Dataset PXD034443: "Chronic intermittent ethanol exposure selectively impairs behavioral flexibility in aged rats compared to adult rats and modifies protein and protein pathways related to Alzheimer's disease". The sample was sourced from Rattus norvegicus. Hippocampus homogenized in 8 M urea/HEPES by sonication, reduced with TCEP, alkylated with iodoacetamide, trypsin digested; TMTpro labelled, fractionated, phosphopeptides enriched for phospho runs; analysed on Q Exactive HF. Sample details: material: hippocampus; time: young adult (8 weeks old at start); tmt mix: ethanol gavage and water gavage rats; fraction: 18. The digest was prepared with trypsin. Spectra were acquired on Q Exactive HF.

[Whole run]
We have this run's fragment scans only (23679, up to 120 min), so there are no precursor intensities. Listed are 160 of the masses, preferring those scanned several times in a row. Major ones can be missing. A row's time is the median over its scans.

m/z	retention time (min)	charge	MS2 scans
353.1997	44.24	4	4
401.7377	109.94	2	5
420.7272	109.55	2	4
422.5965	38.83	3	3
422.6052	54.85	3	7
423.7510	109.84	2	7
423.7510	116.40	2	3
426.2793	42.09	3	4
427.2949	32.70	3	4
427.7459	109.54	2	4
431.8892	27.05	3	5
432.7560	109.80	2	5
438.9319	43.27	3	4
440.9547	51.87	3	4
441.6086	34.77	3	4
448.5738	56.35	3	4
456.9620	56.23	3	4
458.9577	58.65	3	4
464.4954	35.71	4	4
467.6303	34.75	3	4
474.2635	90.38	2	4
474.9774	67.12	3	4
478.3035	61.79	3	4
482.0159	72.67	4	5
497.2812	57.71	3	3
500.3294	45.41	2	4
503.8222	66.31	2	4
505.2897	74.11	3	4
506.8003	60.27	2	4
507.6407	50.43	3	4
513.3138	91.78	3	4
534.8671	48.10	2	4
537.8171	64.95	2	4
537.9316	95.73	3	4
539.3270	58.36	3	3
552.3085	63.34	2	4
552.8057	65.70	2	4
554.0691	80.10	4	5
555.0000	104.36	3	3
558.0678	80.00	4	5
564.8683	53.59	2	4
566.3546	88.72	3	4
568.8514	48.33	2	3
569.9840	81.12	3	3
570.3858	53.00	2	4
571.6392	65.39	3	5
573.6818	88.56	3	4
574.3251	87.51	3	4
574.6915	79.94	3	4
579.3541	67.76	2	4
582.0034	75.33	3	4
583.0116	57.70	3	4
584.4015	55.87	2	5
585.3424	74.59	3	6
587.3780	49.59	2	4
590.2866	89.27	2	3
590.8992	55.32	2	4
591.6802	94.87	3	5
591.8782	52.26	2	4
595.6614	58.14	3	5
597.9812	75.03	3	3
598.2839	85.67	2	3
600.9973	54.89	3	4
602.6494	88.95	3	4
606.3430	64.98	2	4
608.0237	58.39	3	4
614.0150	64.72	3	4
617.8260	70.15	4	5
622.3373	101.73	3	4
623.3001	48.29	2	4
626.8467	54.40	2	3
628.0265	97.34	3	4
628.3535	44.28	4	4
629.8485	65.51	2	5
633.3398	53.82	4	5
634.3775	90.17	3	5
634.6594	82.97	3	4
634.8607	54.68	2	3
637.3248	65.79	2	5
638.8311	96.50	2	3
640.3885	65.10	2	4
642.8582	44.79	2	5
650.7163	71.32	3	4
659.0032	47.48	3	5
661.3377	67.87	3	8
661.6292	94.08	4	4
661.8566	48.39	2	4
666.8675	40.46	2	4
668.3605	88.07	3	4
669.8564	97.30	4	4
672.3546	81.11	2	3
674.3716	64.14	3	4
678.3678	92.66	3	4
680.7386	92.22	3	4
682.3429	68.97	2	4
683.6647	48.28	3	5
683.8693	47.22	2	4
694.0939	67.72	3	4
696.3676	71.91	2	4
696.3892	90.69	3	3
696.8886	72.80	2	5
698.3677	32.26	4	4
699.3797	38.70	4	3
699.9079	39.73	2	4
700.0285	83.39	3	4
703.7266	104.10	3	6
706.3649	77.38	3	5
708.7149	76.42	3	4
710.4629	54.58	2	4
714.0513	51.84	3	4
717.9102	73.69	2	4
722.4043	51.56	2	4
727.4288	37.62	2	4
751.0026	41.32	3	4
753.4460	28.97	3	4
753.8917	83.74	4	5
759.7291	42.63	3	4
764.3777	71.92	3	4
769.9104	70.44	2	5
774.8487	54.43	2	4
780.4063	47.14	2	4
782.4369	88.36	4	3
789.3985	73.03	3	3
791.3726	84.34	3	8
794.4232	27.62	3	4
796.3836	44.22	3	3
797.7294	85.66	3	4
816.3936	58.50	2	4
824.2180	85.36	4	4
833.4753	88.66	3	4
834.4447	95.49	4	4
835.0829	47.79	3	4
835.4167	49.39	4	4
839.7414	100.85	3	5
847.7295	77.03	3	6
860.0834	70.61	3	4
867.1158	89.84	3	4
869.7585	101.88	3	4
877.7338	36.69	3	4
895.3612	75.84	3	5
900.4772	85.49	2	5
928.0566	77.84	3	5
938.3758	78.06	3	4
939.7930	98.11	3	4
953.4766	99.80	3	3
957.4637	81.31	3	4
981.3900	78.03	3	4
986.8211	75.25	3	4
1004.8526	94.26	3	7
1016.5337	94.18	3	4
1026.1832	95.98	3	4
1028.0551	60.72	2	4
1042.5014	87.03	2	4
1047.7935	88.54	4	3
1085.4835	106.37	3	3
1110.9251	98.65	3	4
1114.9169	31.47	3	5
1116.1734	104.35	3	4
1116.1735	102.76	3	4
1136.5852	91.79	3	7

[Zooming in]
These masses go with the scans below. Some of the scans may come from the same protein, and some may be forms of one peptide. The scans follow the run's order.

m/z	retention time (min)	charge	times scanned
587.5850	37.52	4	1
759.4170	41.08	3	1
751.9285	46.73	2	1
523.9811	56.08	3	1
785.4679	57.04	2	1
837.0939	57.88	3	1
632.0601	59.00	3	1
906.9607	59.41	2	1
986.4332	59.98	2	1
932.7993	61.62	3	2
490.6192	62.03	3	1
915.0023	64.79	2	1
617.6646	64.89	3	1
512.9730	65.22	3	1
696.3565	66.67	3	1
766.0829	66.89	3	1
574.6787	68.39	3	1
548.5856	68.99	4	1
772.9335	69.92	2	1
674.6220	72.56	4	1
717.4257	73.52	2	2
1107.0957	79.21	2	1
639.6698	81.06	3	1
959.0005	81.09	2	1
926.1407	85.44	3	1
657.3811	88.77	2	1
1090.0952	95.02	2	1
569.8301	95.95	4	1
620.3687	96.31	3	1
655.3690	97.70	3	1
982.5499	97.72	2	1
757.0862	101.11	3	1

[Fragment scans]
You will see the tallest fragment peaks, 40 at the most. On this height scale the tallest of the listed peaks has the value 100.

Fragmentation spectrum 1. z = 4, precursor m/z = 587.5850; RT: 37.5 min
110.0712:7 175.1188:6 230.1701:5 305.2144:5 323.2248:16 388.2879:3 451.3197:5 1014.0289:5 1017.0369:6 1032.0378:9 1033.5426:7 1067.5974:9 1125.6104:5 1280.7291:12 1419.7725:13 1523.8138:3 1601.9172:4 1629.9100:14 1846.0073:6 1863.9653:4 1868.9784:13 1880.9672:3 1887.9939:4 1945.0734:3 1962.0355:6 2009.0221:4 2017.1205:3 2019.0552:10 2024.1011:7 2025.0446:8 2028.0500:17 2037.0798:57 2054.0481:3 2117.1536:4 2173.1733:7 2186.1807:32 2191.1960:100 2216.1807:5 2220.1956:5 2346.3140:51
Possible peptides: unidentified

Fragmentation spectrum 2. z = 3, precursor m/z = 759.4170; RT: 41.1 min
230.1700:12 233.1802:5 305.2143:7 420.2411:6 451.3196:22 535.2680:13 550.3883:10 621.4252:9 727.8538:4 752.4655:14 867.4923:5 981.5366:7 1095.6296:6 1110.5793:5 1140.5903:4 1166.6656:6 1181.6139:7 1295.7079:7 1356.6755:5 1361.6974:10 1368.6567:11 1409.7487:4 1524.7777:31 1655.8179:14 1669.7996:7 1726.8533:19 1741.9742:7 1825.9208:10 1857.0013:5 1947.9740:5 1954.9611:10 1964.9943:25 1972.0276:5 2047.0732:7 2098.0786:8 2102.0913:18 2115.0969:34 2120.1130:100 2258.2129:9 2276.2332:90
Possible peptides:
1) [TMTpro]-DDQK[TMTpro]AENDMAVK[TMTpro] | near certain
Source protein: Calmodulin-regulated spectrin-associated protein 2 (Camsap2, D4AEC2)
Assigned peaks: 2276.2332 (p); 1524.7777 (b8); 451.3196 (y1); 1726.8533 (b10); 752.4655 (y4); 1655.8179 (b9); 535.2680 (b2); 1825.9208 (b11); 550.3883 (y2); 621.4252 (y3); 305.2143 (whole tag); 1741.9742 (y10); 1295.7079 (b6); 981.5366 (y6); 1181.6139 (y8); 1095.6296 (b4); 420.2411 (b1); 1166.6656 (b5); 1857.0013 (y11); 867.4923 (y5); 1110.5793 (y7); 1409.7487 (b7)

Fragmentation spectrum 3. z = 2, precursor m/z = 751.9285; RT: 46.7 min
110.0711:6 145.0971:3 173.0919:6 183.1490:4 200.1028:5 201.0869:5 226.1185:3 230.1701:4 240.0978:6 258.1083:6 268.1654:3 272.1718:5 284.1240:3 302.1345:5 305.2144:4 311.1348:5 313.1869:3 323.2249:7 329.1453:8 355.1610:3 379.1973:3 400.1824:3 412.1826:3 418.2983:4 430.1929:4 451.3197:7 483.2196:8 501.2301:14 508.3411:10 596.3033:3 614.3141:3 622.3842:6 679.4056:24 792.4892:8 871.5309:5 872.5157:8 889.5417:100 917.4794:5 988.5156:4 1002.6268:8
Possible peptides:
1) TAEQALPLGNGK[TMTpro] | near certain
Source protein: Sodium- and chloride-dependent GABA transporter 3 (Slc6a11, P31647)
Assigned peaks: 889.5417 (y6); 679.4056 (y4); 501.2301 (b5); 508.3411 (y2); 329.1453 (int AEQ); 872.5157 (y6-NH3); 792.4892 (y5); 483.2196 (b5-H2O); 1002.6268 (y7); 451.3197 (y1); 622.3842 (y3); 173.0919 (b2); 258.1083 (int EQ); 240.0978 (int EQ-H2O); 311.1348 (int AEQ-H2O); 200.1028 (int QA); 201.0869 (int AE); 302.1345 (b3); 430.1929 (b4); 305.2144 (whole tag); 596.3033 (b6-H2O); 145.0971 (a2); 268.1654 (int PLG); 313.1869 (int QAL); 614.3141 (b6); 412.1826 (b4-H2O); 400.1824 (int AEQA); 284.1240 (b3-H2O)

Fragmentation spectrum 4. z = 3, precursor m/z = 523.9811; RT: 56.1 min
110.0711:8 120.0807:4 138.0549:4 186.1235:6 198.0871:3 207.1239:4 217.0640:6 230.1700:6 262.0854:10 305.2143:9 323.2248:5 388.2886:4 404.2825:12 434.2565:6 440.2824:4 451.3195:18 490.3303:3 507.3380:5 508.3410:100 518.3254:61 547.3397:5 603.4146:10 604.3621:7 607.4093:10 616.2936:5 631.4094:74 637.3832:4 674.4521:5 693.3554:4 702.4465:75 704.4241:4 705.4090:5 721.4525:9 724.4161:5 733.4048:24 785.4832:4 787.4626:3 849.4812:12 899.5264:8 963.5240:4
Possible peptides:
1) [TMTpro]-VNLAM[Oxidation]NVGK[TMTpro] | near certain
Source protein: Pyruvate kinase PKM (Pkm, P11980)
Assigned peaks: 508.3410 (y2); 702.4465 (b4); 631.4094 (b3); 518.3254 (b2); 451.3195 (y1); 849.4812 (b5); 404.2825 (b1); 603.4146 (a3); 607.4093 (y3); 262.0854 (int M[Oxidation]N); 721.4525 (y4); 305.2143 (whole tag); 899.5264 (b6-CH4SO); 674.4521 (a4); 963.5240 (b6); 704.4241 (y4-NH3); 785.4832 (b5-CH4SO); 490.3303 (a2)

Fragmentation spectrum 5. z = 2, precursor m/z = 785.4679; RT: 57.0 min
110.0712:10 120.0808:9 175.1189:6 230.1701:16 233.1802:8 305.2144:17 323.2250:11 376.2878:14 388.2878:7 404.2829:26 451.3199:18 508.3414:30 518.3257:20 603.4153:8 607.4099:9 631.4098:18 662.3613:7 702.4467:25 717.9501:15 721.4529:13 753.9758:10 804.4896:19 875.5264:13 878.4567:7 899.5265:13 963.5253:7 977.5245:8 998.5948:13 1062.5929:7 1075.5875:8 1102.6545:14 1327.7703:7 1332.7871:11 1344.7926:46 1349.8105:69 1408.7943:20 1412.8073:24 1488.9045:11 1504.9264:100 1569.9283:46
The same neutral mass as scan 4, at another charge. The peaks in common include that scan's b2, b3, b4, b6, y1, y2, y3 and y4.
Possible peptides:
1) [TMTpro]-VNLAM[Oxidation]NVGK[TMTpro] | near certain
Source protein: Pyruvate kinase PKM (Pkm, P11980)
Assigned peaks: 1569.9283 (p); 508.3414 (y2); 404.2829 (b1); 702.4467 (b4); 518.3257 (b2); 804.4896 (y5-CH4SO); 631.4098 (b3); 451.3199 (y1); 305.2144 (whole tag); 1102.6545 (y8-CH4SO); 376.2878 (a1); 875.5264 (y6-CH4SO); 998.5948 (b7-CH4SO); 721.4529 (y4); 899.5265 (b6-CH4SO); 607.4099 (y3); 603.4153 (a3); 963.5253 (b6); 1062.5929 (b7)

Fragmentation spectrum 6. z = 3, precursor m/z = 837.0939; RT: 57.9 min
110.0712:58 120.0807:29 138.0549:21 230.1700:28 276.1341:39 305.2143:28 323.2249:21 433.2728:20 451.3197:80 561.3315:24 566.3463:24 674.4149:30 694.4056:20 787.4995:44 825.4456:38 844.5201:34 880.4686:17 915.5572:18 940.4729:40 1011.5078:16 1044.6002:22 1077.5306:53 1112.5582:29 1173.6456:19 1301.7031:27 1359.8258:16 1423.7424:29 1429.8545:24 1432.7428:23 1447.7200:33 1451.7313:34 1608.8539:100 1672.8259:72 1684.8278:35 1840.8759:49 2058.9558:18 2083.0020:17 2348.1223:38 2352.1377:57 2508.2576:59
Possible peptides:
1) [TMTpro]-QQLLGAEEQMHDMQDK[TMTpro] | near certain
Source protein: Coiled-coil domain containing 136 (Ccdc136, D4AAR7)
Assigned peaks: 451.3197 (y1); 110.0712 (immonium H); 1077.5306 (y6); 787.4995 (b4); 940.4729 (y5); 825.4456 (y4); 1684.8278 (b12); 844.5201 (b5); 674.4149 (b3); 305.2143 (whole tag); 1301.7031 (b9); 566.3463 (y2); 561.3315 (b2); 1432.7428 (b10); 1044.6002 (b7); 694.4056 (y3); 433.2728 (b1); 1173.6456 (b8); 915.5572 (b6); 2058.9558 (b15)

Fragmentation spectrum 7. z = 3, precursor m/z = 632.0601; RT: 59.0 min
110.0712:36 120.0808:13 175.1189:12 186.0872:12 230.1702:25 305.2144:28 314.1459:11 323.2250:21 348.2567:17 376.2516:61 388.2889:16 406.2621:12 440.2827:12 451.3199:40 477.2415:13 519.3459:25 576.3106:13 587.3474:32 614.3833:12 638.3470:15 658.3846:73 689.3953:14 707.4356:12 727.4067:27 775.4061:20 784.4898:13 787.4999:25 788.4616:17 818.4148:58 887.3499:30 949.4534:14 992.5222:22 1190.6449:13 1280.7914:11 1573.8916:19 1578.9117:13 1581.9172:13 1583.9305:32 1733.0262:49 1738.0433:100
Possible peptides:
1) [TMTpro]-K[TMTpro]MIEGLYK[TMTpro] | very likely
Source protein: Calmodulin-regulated spectrin-associated protein 2 (Camsap2, D4AEC2)
Assigned peaks: 451.3199 (y1); 305.2144 (whole tag); 784.4898 (y4); 614.3833 (y2); 1280.7914 (b6)

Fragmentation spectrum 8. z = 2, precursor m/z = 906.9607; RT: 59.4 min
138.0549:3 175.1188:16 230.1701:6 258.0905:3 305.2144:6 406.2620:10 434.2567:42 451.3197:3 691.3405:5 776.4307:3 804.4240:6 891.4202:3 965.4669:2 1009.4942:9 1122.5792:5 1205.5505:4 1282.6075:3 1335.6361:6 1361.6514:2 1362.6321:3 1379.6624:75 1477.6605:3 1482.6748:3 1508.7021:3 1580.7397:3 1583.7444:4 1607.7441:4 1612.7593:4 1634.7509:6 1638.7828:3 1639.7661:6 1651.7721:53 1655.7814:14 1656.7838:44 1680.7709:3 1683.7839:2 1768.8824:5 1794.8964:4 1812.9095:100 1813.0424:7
Possible peptides:
1) [TMTpro]-EPC[Carbamidomethyl]ITPSGITYDR | very likely
Source protein: E3 ubiquitin-protein ligase CHIP (Stub1, A6HD62)
Assigned peaks: 1812.9095 (p); 1379.6624 (y12); 434.2567 (b1); 175.1188 (y1); 406.2620 (a1); 1009.4942 (y9); 305.2144 (whole tag); 804.4240 (b4); 691.3405 (b3); 1122.5792 (y10); 891.4202 (y8-NH3); 776.4307 (a4); 1282.6075 (y11); 1362.6321 (y12-NH3); 1361.6514 (y12-H2O)

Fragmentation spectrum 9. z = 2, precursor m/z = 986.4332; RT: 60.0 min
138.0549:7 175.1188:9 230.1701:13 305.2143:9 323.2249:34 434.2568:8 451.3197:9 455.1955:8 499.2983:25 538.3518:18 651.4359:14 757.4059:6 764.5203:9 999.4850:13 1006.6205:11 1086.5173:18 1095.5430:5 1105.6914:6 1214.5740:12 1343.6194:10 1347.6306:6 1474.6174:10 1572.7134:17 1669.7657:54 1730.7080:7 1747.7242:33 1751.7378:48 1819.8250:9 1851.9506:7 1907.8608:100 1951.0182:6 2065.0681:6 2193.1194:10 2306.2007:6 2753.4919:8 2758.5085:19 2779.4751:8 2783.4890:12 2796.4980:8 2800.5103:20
Possible peptides:
1) [TMTpro]-ETSYEM[Oxidation]MMQC[Carbamidomethyl]VSR | long shot
2) [TMTpro]-ETSYEMM[Oxidation]MQC[Carbamidomethyl]VSR | long shot
3) [TMTpro]-ETSYEMMM[Oxidation]QC[Carbamidomethyl]VSR | long shot
Source protein: Mitochondrial carrier homolog 1 (Mtch1, B0BN30), if the peptide is right
Assigned peaks for the leading candidate: 1474.6174 (y12-CH4SO); 175.1188 (y1); 305.2143 (whole tag); 434.2568 (b1)

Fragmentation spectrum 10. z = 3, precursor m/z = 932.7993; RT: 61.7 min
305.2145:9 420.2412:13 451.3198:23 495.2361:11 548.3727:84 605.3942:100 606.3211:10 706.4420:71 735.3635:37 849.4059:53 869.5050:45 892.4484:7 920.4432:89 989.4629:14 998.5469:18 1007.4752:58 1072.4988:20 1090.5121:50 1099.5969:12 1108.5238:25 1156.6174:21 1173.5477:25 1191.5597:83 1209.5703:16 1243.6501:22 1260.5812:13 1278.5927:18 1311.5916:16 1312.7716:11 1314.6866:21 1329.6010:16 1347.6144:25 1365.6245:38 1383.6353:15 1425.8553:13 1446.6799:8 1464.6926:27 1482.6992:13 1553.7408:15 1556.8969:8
Possible peptides:
1) [TMTpro]-DWENASTTSSVASGTEYTGPK[TMTpro] | near certain
Source protein: Calmodulin-regulated spectrin-associated protein 2 (Camsap2, D4AEC2)
Assigned peaks: 605.3942 (y3); 920.4432 (b5); 548.3727 (y2); 1191.5597 (b8-H2O); 706.4420 (y4); 1007.4752 (b6); 849.4059 (b4); 1090.5121 (b7-H2O); 869.5050 (y5); 1365.6245 (b10-H2O); 735.3635 (b3); 1464.6926 (b11-H2O); 1108.5238 (b7); 451.3198 (y1); 1243.6501 (y9); 1314.6866 (y10); 1156.6174 (y8); 1278.5927 (b9-H2O); 998.5469 (y6); 1209.5703 (b8); 1383.6353 (b10); 1553.7408 (b12); 989.4629 (b6-H2O); 1482.6992 (b11); 420.2412 (b1); 1099.5969 (y7); 606.3211 (b2); 305.2145 (whole tag); 892.4484 (a5)

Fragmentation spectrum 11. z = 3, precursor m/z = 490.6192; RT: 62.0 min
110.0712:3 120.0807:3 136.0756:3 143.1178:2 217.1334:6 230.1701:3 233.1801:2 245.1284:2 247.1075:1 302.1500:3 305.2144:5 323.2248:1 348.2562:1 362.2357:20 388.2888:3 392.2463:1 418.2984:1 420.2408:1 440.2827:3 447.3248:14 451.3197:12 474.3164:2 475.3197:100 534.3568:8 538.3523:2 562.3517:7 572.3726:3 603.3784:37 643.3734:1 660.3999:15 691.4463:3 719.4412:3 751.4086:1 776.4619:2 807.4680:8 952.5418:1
Possible peptides:
1) [TMTpro]-GLPFGC[Carbamidomethyl]T[Dehydrated]K[TMTpro] | very likely
Source protein: Heterogeneous nuclear ribonucleoprotein F (Hnrnpf, Q794E4)
Assigned peaks: 475.3197 (b2); 362.2357 (b1); 447.3248 (a2); 451.3197 (y1); 534.3568 (y2); 217.1334 (int PF-CO); 305.2144 (whole tag); 120.0807 (immonium F); 572.3726 (b3); 719.4412 (b4); 302.1500 (int PFG); 691.4463 (a4); 245.1284 (int PF); 776.4619 (b5); 751.4086 (y4)

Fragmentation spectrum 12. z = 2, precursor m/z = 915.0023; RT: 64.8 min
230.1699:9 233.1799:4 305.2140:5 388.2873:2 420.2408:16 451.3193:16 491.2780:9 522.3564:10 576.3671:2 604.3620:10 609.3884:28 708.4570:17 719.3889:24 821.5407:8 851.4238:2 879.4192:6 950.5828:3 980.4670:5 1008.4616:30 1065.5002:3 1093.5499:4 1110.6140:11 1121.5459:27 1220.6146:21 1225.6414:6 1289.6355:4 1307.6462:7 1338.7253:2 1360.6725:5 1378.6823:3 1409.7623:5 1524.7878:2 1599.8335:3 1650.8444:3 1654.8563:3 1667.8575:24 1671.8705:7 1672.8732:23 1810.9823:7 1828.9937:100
Possible peptides:
1) [TMTpro]-DALDC[Carbamidomethyl]EIVSAK[TMTpro] | near certain
Source protein: Adenylyl cyclase-associated protein 2 (Cap2, P52481)
Assigned peaks: 1828.9937 (p); 1008.4616 (b6); 609.3884 (y3); 1121.5459 (b7); 719.3889 (b4); 1220.6146 (b8); 708.4570 (y4); 420.2408 (b1); 451.3193 (y1); 1110.6140 (y7); 522.3564 (y2); 604.3620 (b3); 491.2780 (b2); 821.5407 (y5); 1307.6462 (b9); 1225.6414 (y8); 879.4192 (b5); 305.2140 (whole tag); 980.4670 (a6); 1409.7623 (y10); 1360.6725 (b10-H2O); 1093.5499 (a7); 1289.6355 (b9-H2O); 950.5828 (y6); 1378.6823 (b10); 1338.7253 (y9); 851.4238 (a5); 576.3671 (a3)

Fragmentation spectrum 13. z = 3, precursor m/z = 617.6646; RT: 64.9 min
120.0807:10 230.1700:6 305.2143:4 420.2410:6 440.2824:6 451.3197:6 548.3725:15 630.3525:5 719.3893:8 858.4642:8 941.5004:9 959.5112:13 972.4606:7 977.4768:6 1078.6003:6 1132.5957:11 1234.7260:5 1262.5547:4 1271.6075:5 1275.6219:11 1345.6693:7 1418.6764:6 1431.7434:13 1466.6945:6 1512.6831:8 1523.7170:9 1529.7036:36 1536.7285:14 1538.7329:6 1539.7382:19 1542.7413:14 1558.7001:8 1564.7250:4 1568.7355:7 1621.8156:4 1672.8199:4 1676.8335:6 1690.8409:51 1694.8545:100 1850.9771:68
Possible peptides: no reliable match

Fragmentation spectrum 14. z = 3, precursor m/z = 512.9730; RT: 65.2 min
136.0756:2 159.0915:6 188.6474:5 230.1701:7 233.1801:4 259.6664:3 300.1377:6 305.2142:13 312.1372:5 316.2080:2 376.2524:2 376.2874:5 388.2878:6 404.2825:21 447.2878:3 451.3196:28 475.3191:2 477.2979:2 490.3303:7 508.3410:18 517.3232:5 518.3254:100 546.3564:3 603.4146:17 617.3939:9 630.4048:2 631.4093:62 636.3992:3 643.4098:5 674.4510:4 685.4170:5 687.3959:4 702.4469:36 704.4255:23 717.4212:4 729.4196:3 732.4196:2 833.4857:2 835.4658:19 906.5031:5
Against scan 5, the neutral mass is about 33.02 Da lighter. Recurring here: that scan's b1, b2, b3, b4, y1 and y2.
Possible peptides:
1) [TMTpro]-VNLAMN[Ammonia-loss]VGK[TMTpro] | likely
Source protein: Pyruvate kinase PKM (Pkm, P11980), if the peptide is right
Assigned peaks: 518.3254 (b2); 631.4093 (b3); 702.4469 (b4); 451.3196 (y1); 704.4255 (y4); 404.2825 (b1); 835.4658 (y5); 508.3410 (y2); 603.4146 (a3); 305.2142 (whole tag); 490.3303 (a2); 906.5031 (y6); 376.2874 (a1); 685.4170 (b4-NH3); 674.4510 (a4); 687.3959 (y4-NH3); 833.4857 (b5)

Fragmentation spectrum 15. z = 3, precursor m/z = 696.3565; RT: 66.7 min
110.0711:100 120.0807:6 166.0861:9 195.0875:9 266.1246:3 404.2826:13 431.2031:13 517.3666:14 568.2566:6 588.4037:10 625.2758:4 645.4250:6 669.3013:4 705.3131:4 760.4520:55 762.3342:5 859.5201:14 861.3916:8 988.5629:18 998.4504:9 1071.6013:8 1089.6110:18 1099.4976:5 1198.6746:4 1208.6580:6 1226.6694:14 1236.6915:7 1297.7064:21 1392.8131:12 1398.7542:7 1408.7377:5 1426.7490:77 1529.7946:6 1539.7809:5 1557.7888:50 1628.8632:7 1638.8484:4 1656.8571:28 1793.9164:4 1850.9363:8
Possible peptides:
1) [TMTpro]-VLAGDVETHAEMVHGAF | near certain
Source protein: Adenylyl cyclase-associated protein 2 (Cap2, P52481)
Assigned peaks: 110.0711 (immonium H); 1426.7490 (b11); 760.4520 (b5); 1557.7888 (b12); 1656.8571 (b13); 1297.7064 (b10); 988.5629 (b7); 1089.6110 (b8); 517.3666 (b2); 1226.6694 (b9); 859.5201 (b6); 431.2031 (y4); 404.2826 (b1); 588.4037 (b3); 195.0875 (int HG); 166.0861 (y1); 998.4504 (y9); 861.3916 (y8); 1071.6013 (b8-H2O); 1850.9363 (b15); 1398.7542 (a11); 1628.8632 (a13); 1529.7946 (a12); 645.4250 (b4); 1208.6580 (b9-H2O); 120.0807 (immonium F); 1099.4976 (y10); 1408.7377 (b11-H2O); 1539.7809 (b12-H2O); 1638.8484 (b13-H2O); 1198.6746 (a9); 1793.9164 (b14); 266.1246 (int HGA)

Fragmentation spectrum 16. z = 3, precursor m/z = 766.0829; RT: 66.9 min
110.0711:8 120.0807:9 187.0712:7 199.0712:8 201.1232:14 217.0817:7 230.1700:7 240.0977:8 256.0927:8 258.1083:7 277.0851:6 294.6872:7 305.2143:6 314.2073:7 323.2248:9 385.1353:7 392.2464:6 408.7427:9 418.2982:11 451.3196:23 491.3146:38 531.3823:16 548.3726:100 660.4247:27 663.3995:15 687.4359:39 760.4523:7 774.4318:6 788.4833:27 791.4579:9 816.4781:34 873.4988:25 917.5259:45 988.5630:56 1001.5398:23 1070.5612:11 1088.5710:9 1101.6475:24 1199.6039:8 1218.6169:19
Possible peptides:
1) [TMTpro]-LLEQEALM[Oxidation]EQQDPK[TMTpro] | near certain
Source protein: Formin-like 2 (Fmnl2, A0ABK0LBX3)
Assigned peaks: 548.3726 (y2); 988.5630 (b6); 917.5259 (b5); 660.4247 (b3); 788.4833 (b4); 1101.6475 (b7); 451.3196 (y1); 531.3823 (b2); 663.3995 (y3); 418.2982 (b1); 791.4579 (y4); 240.0977 (int EQ-H2O); 258.1083 (int EQ); 305.2143 (whole tag); 277.0851 (int M[Oxidation]E); 774.4318 (y4-NH3)

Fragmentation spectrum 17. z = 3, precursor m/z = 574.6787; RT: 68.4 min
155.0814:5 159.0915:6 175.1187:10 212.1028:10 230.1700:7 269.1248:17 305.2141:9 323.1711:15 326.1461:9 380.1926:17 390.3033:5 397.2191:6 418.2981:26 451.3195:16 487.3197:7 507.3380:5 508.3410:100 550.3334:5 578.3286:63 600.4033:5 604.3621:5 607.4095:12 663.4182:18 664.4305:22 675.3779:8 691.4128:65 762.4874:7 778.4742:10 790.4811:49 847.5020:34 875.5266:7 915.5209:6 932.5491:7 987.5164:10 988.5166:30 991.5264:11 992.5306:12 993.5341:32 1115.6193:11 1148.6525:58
Possible peptides:
1) [TMTpro]-IC[Carbamidomethyl]IVGPNGVGK[TMTpro] | near certain
Source protein: ATP-binding cassette sub-family F member 1 (Abcf1, Q6MG08)
Assigned peaks: 508.3410 (y2); 691.4128 (b3); 578.3286 (b2); 790.4811 (b4); 847.5020 (b5); 418.2981 (b1); 664.4305 (y4); 663.4182 (a3); 269.1248 (int GPN); 451.3195 (y1); 607.4095 (y3); 1115.6193 (b8); 212.1028 (int PN); 778.4742 (y5); 326.1461 (int GPNG); 305.2141 (whole tag); 875.5266 (y6); 932.5491 (y7); 762.4874 (a4); 915.5209 (y7-NH3); 550.3334 (a2); 390.3033 (a1); 155.0814 (int GP)

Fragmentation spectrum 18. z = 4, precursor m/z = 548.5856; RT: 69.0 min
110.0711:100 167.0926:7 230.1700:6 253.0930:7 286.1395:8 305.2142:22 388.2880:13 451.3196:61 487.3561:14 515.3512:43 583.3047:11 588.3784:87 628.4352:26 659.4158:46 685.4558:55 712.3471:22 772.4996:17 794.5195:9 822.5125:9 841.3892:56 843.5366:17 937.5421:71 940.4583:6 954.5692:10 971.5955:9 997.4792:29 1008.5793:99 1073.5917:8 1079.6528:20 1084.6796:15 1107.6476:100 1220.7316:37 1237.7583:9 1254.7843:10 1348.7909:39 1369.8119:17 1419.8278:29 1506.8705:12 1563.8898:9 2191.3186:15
Possible peptides:
1) [TMTpro]-PLLGHDAVIQALAHK[TMTpro] | near certain
Source protein: Calmodulin-regulated spectrin-associated protein 2 (Camsap2, D4AEC2)
Assigned peaks: 110.0711 (immonium H); 1107.6476 (b8); 1008.5793 (b7); 588.3784 (y2); 937.5421 (b6); 451.3196 (y1); 685.4558 (b4); 659.4158 (y3); 515.3512 (b2); 1348.7909 (b10); 1220.7316 (b9); 1419.8278 (b11); 628.4352 (b3); 305.2142 (whole tag); 1079.6528 (a8); 843.5366 (y5); 772.4996 (y4); 1369.8119 (y10); 2191.3186 (p); 1084.6796 (y7); 487.3561 (a2); 1506.8705 (y11); 1254.7843 (y9); 954.5692 (y6-NH3); 822.5125 (b5); 1237.7583 (y9-NH3); 971.5955 (y6); 1563.8898 (y12); 794.5195 (a5); 286.1395 (int DAV); 253.0930 (int HD)

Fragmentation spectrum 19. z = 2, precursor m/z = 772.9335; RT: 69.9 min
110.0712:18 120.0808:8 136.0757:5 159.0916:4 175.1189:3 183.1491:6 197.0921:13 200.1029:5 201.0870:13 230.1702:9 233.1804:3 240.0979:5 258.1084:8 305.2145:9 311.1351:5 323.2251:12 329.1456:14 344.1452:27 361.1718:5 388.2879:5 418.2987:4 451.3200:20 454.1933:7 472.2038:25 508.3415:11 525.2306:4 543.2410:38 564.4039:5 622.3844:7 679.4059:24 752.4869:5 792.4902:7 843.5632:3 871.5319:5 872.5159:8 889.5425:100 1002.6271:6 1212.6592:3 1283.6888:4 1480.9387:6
Compared with scan 3, this peptide measures about 42.01 Da heavier. The peaks in common include that scan's y1, y2, y3, y4, y5, y6 and y7. Moved by the same mass: scan 3's b3 to 344.1452, b4 to 472.2038, b5 to 543.2410.
Possible peptides:
1) [Acetyl]-TAEQALPLGNGK[TMTpro] | near certain
Source protein: Sodium- and chloride-dependent GABA transporter 3 (Slc6a11, P31647)
Assigned peaks: 889.5425 (y6); 543.2410 (b5); 344.1452 (b3); 472.2038 (b4); 679.4059 (y4); 451.3200 (y1); 329.1456 (int AEQ); 197.0921 (b2-H2O); 201.0870 (int AE); 508.3415 (y2); 305.2145 (whole tag); 872.5159 (y6-NH3); 258.1084 (int EQ); 454.1933 (b4-H2O); 622.3844 (y3); 792.4902 (y5); 1002.6271 (y7); 200.1029 (int QA); 240.0979 (int EQ-H2O); 311.1351 (int AEQ-H2O); 525.2306 (b5-H2O)

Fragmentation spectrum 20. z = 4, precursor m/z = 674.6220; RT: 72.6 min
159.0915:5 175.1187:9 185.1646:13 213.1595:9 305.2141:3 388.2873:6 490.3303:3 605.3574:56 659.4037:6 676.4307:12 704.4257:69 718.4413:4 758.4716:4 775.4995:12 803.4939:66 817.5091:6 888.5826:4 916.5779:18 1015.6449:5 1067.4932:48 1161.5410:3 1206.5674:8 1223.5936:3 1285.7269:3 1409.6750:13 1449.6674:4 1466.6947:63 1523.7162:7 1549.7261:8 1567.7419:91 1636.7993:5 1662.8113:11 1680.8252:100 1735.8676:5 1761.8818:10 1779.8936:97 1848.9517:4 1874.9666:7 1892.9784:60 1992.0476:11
Possible peptides:
1) [TMTpro]-KGDVVIVLTGWRPGSGFTNTMR | near certain
Source protein: Pyruvate kinase PKM (Pkm, P11980)
Assigned peaks: 1680.8252 (y15); 1779.8936 (y16); 1567.7419 (y14); 704.4257 (b4); 803.4939 (b5); 1466.6947 (y13); 1892.9784 (y17); 605.3574 (b3); 1067.4932 (y10); 916.5779 (b6); 1409.6750 (y12); 185.1646 (int VI-CO); 775.4995 (a5); 676.4307 (a4); 1992.0476 (y18); 1662.8113 (y15-H2O); 1761.8818 (y16-H2O); 213.1595 (int VI); 175.1187 (y1); 1206.5674 (y11-NH3); 1549.7261 (y14-H2O); 1874.9666 (y17-H2O); 159.0915 (immonium W); 1015.6449 (b7); 1449.6674 (y13-NH3); 888.5826 (a6); 490.3303 (b2); 1223.5936 (y11); 305.2141 (whole tag)

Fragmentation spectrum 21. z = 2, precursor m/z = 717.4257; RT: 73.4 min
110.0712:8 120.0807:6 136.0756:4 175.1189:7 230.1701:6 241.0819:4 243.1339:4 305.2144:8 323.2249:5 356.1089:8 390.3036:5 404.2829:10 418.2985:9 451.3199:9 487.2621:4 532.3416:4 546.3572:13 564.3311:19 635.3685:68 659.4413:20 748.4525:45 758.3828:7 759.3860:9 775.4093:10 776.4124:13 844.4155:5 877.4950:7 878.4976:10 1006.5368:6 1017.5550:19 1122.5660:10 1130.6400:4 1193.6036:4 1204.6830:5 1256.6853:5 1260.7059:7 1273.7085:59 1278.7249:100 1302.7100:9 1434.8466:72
Possible peptides:
1) [TMTpro]-LGALPPAFSTR | very likely
Source protein: Staphylococcal nuclease domain-containing protein 1 (Snd1, Q66X93)
Assigned peaks: 659.4413 (b4); 546.3572 (b3); 775.4093 (y7); 418.2985 (b1); 305.2144 (whole tag); 175.1189 (y1); 758.3828 (y7-NH3); 120.0807 (immonium F); 390.3036 (a1)

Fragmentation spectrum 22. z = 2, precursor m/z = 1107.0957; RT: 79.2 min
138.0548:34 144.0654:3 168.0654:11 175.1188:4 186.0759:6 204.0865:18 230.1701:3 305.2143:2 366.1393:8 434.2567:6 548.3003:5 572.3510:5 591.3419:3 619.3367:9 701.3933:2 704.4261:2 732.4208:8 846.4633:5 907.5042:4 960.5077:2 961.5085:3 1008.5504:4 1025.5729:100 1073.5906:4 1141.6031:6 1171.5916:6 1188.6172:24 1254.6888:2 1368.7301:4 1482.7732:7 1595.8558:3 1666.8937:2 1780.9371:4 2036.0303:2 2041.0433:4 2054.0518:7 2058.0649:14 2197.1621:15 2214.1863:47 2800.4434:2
Possible peptides:
1) [TMTpro]-ENALNNLDPNIELNVAR | near certain
Source protein: Dystrobrevin, alpha (Dtna, A0A8I6AQU5)
Assigned peaks: 1025.5729 (y9); 1188.6172 (b8); 619.3367 (b3); 732.4208 (b4); 434.2567 (b1); 1171.5916 (b8-NH3); 572.3510 (y5); 548.3003 (b2); 846.4633 (b5); 175.1188 (y1); 1073.5906 (b7); 1008.5504 (y9-NH3); 591.3419 (a3); 701.3933 (y6); 960.5077 (b6); 305.2143 (whole tag); 704.4261 (a4)

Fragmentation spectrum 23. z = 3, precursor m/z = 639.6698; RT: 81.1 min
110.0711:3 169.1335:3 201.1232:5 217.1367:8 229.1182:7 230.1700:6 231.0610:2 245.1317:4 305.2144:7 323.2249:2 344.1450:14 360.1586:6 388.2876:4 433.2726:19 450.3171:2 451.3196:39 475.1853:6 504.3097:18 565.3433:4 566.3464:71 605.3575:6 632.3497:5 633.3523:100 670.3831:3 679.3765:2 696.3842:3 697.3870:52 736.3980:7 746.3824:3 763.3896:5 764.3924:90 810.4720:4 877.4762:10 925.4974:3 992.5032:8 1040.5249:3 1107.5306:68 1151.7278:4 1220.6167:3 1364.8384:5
Possible peptides:
1) [TMTpro]-QAEMLDDLMDK[TMTpro] | near certain
Source protein: Adenylate kinase 2, mitochondrial (Ak2, P29410)
Assigned peaks: 633.3523 (b3); 764.3924 (b4); 566.3464 (y2); 1107.5306 (b7); 697.3870 (y3); 451.3196 (y1); 433.2726 (b1); 504.3097 (b2); 344.1450 (int LDD); 877.4762 (b5); 217.1367 (int ML-CO); 992.5032 (b6); 305.2144 (whole tag); 736.3980 (a4); 229.1182 (int LD); 475.1853 (int MLDD); 605.3575 (a3); 360.1586 (int MLD); 201.1232 (int LD-CO); 810.4720 (y4); 245.1317 (int ML); 925.4974 (y5); 1220.6167 (b8); 746.3824 (b4-H2O); 1040.5249 (y6); 231.0610 (int DD); 679.3765 (y3-H2O)

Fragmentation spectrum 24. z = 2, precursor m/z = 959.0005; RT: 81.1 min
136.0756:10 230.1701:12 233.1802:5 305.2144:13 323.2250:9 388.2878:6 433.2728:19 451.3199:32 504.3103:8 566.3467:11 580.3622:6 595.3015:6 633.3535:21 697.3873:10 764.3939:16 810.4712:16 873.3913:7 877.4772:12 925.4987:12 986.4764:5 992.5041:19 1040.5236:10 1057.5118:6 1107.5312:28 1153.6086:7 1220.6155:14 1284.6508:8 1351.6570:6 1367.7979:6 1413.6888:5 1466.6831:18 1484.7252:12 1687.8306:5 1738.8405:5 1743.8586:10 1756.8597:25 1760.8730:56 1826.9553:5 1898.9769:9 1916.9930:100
Same neutral mass as scan 23, in a different charge state and at about the same time. Shared peaks include scan 23's b7, b8, y1, y2, y3, y4, y5 and y6.
Possible peptides:
1) [TMTpro]-QAEMLDDLMDK[TMTpro] | near certain
Source protein: Adenylate kinase 2, mitochondrial (Ak2, P29410)
Assigned peaks: 1916.9930 (p); 451.3199 (y1); 1107.5312 (b7); 633.3535 (b3); 992.5041 (b6); 433.2728 (b1); 1466.6831 (b10); 764.3939 (b4); 810.4712 (y4); 1220.6155 (b8); 305.2144 (whole tag); 925.4987 (y5); 1484.7252 (y10); 877.4772 (b5); 566.3467 (y2); 697.3873 (y3); 1040.5236 (y6); 504.3103 (b2); 1284.6508 (y8); 1153.6086 (y7); 1351.6570 (b9); 1413.6888 (y9)

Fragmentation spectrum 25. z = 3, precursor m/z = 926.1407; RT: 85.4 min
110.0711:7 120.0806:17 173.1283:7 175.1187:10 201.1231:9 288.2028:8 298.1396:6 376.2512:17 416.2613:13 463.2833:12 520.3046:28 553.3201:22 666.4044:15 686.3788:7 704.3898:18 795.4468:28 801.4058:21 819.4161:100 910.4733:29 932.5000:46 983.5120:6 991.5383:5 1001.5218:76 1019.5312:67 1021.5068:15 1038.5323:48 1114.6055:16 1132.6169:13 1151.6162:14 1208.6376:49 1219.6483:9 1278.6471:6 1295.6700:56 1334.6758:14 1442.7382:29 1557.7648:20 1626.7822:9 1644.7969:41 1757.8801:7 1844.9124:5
Possible peptides:
1) [TMTpro]-ASGPSDLSISDFSGIQDELHQLR | near certain
Source protein: Coiled-coil domain containing 136 (Ccdc136, D4AAR7)
Assigned peaks: 819.4161 (b6); 1001.5218 (b8-H2O); 1019.5312 (b8); 1295.6700 (y11); 1208.6376 (y10); 1038.5323 (y8); 932.5000 (b7); 1644.7969 (y14); 1442.7382 (y12); 910.4733 (y7); 795.4468 (y6); 520.3046 (b3); 553.3201 (y4); 801.4058 (b6-H2O); 1557.7648 (y13); 704.3898 (b5); 120.0806 (immonium F); 376.2512 (b1); 1114.6055 (b9-H2O); 1021.5068 (y8-NH3); 666.4044 (y5); 1334.6758 (b11); 1151.6162 (y9); 416.2613 (y3); 1132.6169 (b9); 463.2833 (b2); 175.1187 (y1); 1626.7822 (y14-H2O); 201.1231 (int LS); 1219.6483 (b10); 288.2028 (y2); 110.0711 (immonium H); 1757.8801 (y15); 173.1283 (int LS-CO); 686.3788 (b5-H2O); 1278.6471 (y11-NH3); 1844.9124 (y16); 991.5383 (a8)

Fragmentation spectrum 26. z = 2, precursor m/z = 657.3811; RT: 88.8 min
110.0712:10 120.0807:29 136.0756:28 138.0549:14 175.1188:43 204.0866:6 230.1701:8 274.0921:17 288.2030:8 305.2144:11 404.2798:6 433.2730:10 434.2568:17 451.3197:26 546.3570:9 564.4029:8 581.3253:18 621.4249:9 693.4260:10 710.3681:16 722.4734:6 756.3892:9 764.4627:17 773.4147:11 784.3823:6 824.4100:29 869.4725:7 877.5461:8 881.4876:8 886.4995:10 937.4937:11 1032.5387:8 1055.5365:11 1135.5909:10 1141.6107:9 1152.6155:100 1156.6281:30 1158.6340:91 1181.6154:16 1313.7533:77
Possible peptides:
1) [TMTpro]-QLFALFDR | near certain
Source protein: Lysophosphatidylcholine acyltransferase 2 (Lpcat2, P0C1Q3)
Assigned peaks: 1313.7533 (p); 175.1188 (y1); 120.0807 (immonium F); 764.4627 (b4); 305.2144 (whole tag); 433.2730 (b1); 693.4260 (b3); 546.3570 (b2); 881.4876 (y7); 877.5461 (b5)

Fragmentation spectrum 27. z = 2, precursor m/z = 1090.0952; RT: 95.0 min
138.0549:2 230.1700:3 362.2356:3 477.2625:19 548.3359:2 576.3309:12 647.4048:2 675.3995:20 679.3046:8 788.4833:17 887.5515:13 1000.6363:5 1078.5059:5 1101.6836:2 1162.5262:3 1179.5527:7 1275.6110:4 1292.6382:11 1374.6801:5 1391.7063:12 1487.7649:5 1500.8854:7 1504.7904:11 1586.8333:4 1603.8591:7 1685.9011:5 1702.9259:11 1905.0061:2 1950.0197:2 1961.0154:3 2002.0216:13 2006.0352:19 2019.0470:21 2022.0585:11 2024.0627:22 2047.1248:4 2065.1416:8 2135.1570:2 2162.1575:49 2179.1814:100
Possible peptides:
1) [TMTpro]-GDVVIVLTGWRPGSGFTN | near certain
Source protein: Pyruvate kinase PKM (Pkm, P11980)
Assigned peaks: 2179.1814 (p); 675.3995 (b4); 477.2625 (b2); 788.4833 (b5); 887.5515 (b6); 576.3309 (b3); 1391.7063 (y13); 1504.7904 (y14); 1292.6382 (y12); 1702.9259 (y16); 679.3046 (y7); 1179.5527 (y11); 1603.8591 (y15); 1500.8854 (b11); 1000.6363 (b7); 1685.9011 (y16-NH3); 1078.5059 (y10); 1374.6801 (y13-NH3); 1487.7649 (y14-NH3); 1275.6110 (y12-NH3); 2047.1248 (b17); 1586.8333 (y15-NH3); 1162.5262 (y11-NH3); 362.2356 (b1); 647.4048 (a4); 548.3359 (a3); 1101.6836 (b8)

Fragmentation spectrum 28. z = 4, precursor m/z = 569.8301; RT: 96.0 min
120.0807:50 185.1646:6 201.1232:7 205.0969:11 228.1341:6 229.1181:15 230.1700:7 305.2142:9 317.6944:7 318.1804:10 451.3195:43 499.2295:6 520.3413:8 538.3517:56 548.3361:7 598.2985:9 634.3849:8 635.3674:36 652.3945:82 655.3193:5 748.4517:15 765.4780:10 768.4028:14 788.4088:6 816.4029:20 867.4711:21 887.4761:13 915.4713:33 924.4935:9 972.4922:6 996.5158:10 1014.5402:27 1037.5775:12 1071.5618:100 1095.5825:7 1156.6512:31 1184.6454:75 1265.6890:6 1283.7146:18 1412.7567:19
Possible peptides:
1) FGLVFDHVVGIVEVINSK[TMTpro] | near certain
Source protein: Adenylyl cyclase-associated protein 2 (Cap2, P52481)
Assigned peaks: 1071.5618 (b10); 652.3945 (y3); 1184.6454 (b11); 538.3517 (y2); 120.0807 (immonium F); 451.3195 (y1); 635.3674 (y3-NH3); 915.4713 (b8); 1156.6512 (a11); 1014.5402 (b9); 816.4029 (b7); 1412.7567 (b13); 1283.7146 (b12); 229.1181 (int VE); 748.4517 (y4-NH3); 887.4761 (a8); 205.0969 (b2); 318.1804 (b3); 765.4780 (y4); 305.2142 (whole tag); 634.3849 (y3-H2O); 520.3413 (y2-H2O); 317.6944 (y3-H2O^2); 201.1232 (int VE-CO); 788.4088 (a7); 499.2295 (int VFDH); 228.1341 (int IN)

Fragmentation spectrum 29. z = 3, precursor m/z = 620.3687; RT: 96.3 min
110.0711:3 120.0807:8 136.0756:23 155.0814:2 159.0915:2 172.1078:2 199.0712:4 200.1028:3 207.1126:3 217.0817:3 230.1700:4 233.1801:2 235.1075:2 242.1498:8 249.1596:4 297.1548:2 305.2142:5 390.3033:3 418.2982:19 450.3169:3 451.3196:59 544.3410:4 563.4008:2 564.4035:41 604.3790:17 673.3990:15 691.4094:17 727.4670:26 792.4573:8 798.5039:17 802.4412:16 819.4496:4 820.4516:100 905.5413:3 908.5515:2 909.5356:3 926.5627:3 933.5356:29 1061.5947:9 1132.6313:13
Possible peptides:
1) [TMTpro]-IWSELQAYIK[TMTpro] | near certain
Source protein: Adenylyl cyclase-associated protein 2 (Cap2, P52481)
Assigned peaks: 820.4516 (b4); 451.3196 (y1); 564.4035 (y2); 933.5356 (b5); 727.4670 (y3); 136.0756 (immonium Y); 418.2982 (b1); 604.3790 (b2); 691.4094 (b3); 798.5039 (y4); 802.4412 (b4-H2O); 673.3990 (b3-H2O); 1132.6313 (b7); 1061.5947 (b6); 242.1498 (int LQ); 792.4573 (a4); 305.2142 (whole tag); 199.0712 (int SE-H2O); 207.1126 (int AY-CO); 390.3033 (a1); 909.5356 (y5-NH3); 217.0817 (int SE); 905.5413 (a5); 926.5627 (y5); 200.1028 (int QA); 172.1078 (int QA-CO); 235.1075 (int AY); 159.0915 (immonium W)

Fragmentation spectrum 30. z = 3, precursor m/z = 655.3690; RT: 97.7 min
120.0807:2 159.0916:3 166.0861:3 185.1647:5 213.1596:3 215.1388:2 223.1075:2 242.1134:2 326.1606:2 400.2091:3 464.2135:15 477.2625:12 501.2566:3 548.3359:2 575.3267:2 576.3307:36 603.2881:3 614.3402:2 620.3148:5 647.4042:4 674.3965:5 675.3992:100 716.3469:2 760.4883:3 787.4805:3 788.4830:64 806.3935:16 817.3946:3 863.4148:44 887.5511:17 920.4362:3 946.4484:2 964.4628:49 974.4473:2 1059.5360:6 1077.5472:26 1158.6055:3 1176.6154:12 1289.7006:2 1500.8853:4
Compared with scan 27, this peptide measures about 215.09 Da lighter. Recurring here: scan 27's b2, b3, b4, b5, b6 and b11. Moved by the same mass: that scan's y7 to 464.2135 (y5 here), y10 to 863.4148 (y8 here), y11 to 964.4628 (y9 here), y12 to 1077.5472 (y10 here), y13 to 1176.6154 (y11 here).
Possible peptides:
1) [TMTpro]-GDVVIVLTGWRPGSGF | near certain
Source protein: Pyruvate kinase PKM (Pkm, P11980)
Assigned peaks: 675.3992 (b4); 788.4830 (b5); 964.4628 (y9); 863.4148 (y8); 576.3307 (b3); 1077.5472 (y10); 887.5511 (b6); 806.3935 (y7); 464.2135 (y5); 1176.6154 (y11); 477.2625 (b2); 1059.5360 (y10-H2O); 620.3148 (y6); 185.1647 (int VI-CO); 1500.8853 (b11); 647.4042 (a4); 1158.6055 (y11-H2O); 213.1596 (int VI); 159.0916 (immonium W); 603.2881 (y6-NH3); 501.2566 (int TGWR); 760.4883 (a5); 166.0861 (y1); 400.2091 (int GWR); 1289.7006 (y12); 120.0807 (immonium F); 548.3359 (a3); 946.4484 (y9-H2O); 215.1388 (int LT); 242.1134 (int PGS); 223.1075 (y2)

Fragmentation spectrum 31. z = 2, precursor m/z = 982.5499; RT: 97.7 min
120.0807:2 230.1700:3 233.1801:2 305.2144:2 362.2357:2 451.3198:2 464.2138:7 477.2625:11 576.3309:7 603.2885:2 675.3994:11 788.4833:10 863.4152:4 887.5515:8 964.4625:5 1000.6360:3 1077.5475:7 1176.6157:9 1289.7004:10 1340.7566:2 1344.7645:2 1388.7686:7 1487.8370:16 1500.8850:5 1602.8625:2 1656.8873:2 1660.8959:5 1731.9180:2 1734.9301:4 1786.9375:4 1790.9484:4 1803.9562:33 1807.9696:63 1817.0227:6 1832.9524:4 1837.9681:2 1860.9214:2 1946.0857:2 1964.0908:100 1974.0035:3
The same neutral mass as scan 30, in a different charge state and at about the same time. Recurring here: scan 30's b6, b11, y5, y8, y9, y10, y11 and y12.
Possible peptides:
1) [TMTpro]-GDVVIVLTGWRPGSGF | near certain
Source protein: Pyruvate kinase PKM (Pkm, P11980)
Assigned peaks: 1964.0908 (p); 1487.8370 (y14); 477.2625 (b2); 675.3994 (b4); 788.4833 (b5); 1289.7004 (y12); 1176.6157 (y11); 887.5515 (b6); 1388.7686 (y13); 1077.5475 (y10); 576.3309 (b3); 464.2138 (y5); 1500.8850 (b11); 964.4625 (y9); 863.4152 (y8); 1000.6360 (b7); 1602.8625 (y15); 603.2885 (y6-NH3); 362.2357 (b1); 120.0807 (immonium F); 305.2144 (whole tag)

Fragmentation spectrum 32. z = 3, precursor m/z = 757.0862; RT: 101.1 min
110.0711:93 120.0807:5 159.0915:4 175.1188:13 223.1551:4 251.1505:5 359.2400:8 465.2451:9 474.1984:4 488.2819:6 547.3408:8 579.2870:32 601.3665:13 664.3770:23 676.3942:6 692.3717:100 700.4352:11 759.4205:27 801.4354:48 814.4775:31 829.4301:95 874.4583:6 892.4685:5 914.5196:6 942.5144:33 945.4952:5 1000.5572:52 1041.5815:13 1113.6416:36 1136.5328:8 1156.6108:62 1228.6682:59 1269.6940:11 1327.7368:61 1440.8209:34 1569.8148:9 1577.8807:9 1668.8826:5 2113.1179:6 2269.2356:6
Possible peptides:
1) [TMTpro]-C[Carbamidomethyl]NLHLVDIWNVIEALR | near certain
Source protein: Dystrobrevin, alpha (Dtna, A0A8I6AQU5)
Assigned peaks: 692.3717 (b3); 829.4301 (b4); 110.0711 (immonium H); 1156.6108 (b7); 1327.7368 (y11); 1228.6682 (y10); 1000.5572 (y8); 801.4354 (a4); 1113.6416 (y9); 1440.8209 (y12); 942.5144 (b5); 579.2870 (b2); 814.4775 (y7); 664.3770 (y11^2); 175.1188 (y1); 1041.5815 (b6); 601.3665 (y5); 700.4352 (y6); 1269.6940 (b8); 1569.8148 (b10); 1577.8807 (y13); 465.2451 (b1); 359.2400 (y3); 2269.2356 (p); 488.2819 (y4); 914.5196 (a5); 251.1505 (int LH); 1668.8826 (b11); 159.0915 (immonium W); 223.1551 (int LH-CO)

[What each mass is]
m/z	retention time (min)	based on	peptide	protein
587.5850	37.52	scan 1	not assigned	-
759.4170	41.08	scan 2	[TMTpro]-DDQK[TMTpro]AENDMAVK[TMTpro]	Camsap2
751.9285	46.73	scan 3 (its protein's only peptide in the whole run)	TAEQALPLGNGK[TMTpro]	Slc6a11 (rests on one peptide)
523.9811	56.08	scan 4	[TMTpro]-VNLAM[Oxidation]NVGK[TMTpro]	Pkm
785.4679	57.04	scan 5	[TMTpro]-VNLAM[Oxidation]NVGK[TMTpro]	Pkm
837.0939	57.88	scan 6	[TMTpro]-QQLLGAEEQMHDMQDK[TMTpro]	Ccdc136
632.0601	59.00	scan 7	[TMTpro]-K[TMTpro]MIEGLYK[TMTpro]	Camsap2
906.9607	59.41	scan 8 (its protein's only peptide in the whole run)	[TMTpro]-EPC[Carbamidomethyl]ITPSGITYDR	Stub1 (rests on one peptide)
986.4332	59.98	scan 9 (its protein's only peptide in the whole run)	[TMTpro]-ETSYEM[Oxidation]MMQC[Carbamidomethyl]VSR (only a guess)	Mtch1, if the peptide is right (rests on one peptide)
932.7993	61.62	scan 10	[TMTpro]-DWENASTTSSVASGTEYTGPK[TMTpro]	Camsap2
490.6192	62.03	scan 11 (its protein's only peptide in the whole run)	[TMTpro]-GLPFGC[Carbamidomethyl]T[Dehydrated]K[TMTpro]	Hnrnpf (rests on one peptide)
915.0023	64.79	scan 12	[TMTpro]-DALDC[Carbamidomethyl]EIVSAK[TMTpro]	Cap2
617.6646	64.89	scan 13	not assigned	-
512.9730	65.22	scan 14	[TMTpro]-VNLAMN[Ammonia-loss]VGK[TMTpro] (uncertain)	Pkm, if the peptide is right
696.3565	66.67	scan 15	[TMTpro]-VLAGDVETHAEMVHGAF	Cap2
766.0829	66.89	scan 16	[TMTpro]-LLEQEALM[Oxidation]EQQDPK[TMTpro]	Fmnl2
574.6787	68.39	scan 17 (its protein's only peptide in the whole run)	[TMTpro]-IC[Carbamidomethyl]IVGPNGVGK[TMTpro]	Abcf1 (rests on one peptide)
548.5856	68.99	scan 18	[TMTpro]-PLLGHDAVIQALAHK[TMTpro]	Camsap2
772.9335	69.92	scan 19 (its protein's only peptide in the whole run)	[Acetyl]-TAEQALPLGNGK[TMTpro]	Slc6a11 (rests on one peptide)
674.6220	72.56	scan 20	[TMTpro]-KGDVVIVLTGWRPGSGFTNTMR	Pkm
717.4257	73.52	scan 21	[TMTpro]-LGALPPAFSTR	Snd1
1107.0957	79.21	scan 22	[TMTpro]-ENALNNLDPNIELNVAR	Dtna
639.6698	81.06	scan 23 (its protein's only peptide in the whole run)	[TMTpro]-QAEMLDDLMDK[TMTpro]	Ak2 (rests on one peptide)
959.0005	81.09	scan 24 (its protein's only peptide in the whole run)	[TMTpro]-QAEMLDDLMDK[TMTpro]	Ak2 (rests on one peptide)
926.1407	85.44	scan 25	[TMTpro]-ASGPSDLSISDFSGIQDELHQLR	Ccdc136
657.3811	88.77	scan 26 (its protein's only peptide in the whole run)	[TMTpro]-QLFALFDR	Lpcat2 (rests on one peptide)
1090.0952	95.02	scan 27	[TMTpro]-GDVVIVLTGWRPGSGFTN	Pkm
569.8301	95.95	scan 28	FGLVFDHVVGIVEVINSK[TMTpro]	Cap2
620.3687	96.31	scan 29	[TMTpro]-IWSELQAYIK[TMTpro]	Cap2
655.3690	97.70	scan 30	[TMTpro]-GDVVIVLTGWRPGSGF	Pkm
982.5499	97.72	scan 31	[TMTpro]-GDVVIVLTGWRPGSGF	Pkm
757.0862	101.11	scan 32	[TMTpro]-C[Carbamidomethyl]NLHLVDIWNVIEALR	Dtna

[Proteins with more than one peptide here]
- Scans 2, 7, 10 and 18: 4 peptides of Calmodulin-regulated spectrin-associated protein 2 (Camsap2, D4AEC2). These scans cover residues 96-110, 1148-1159, 1312-1332 and 1417-1424 of its 1470 residues.
- Scans 4, 5, 20, 27, 30 and 31: 4 peptides of Pyruvate kinase PKM (Pkm, P11980). These scans cover residues 490-498 and 505-526 of its 531 residues. Scan 14 may belong here too.
- Scans 6 and 25: 2 peptides of Coiled-coil domain containing 136 (Ccdc136, D4AAR7). These scans cover residues 319-341 and 413-428 of its 1249 residues.
- Scans 12, 15, 28 and 29: 4 peptides of Adenylyl cyclase-associated protein 2 (Cap2, P52481). These scans cover residues 67-83, 192-201, 381-398 and 426-436 of its 477 residues.
- Scans 22 and 32: 2 peptides of Dystrobrevin, alpha (Dtna, A0A8I6AQU5). These scans cover residues 48-80 of its 780 residues.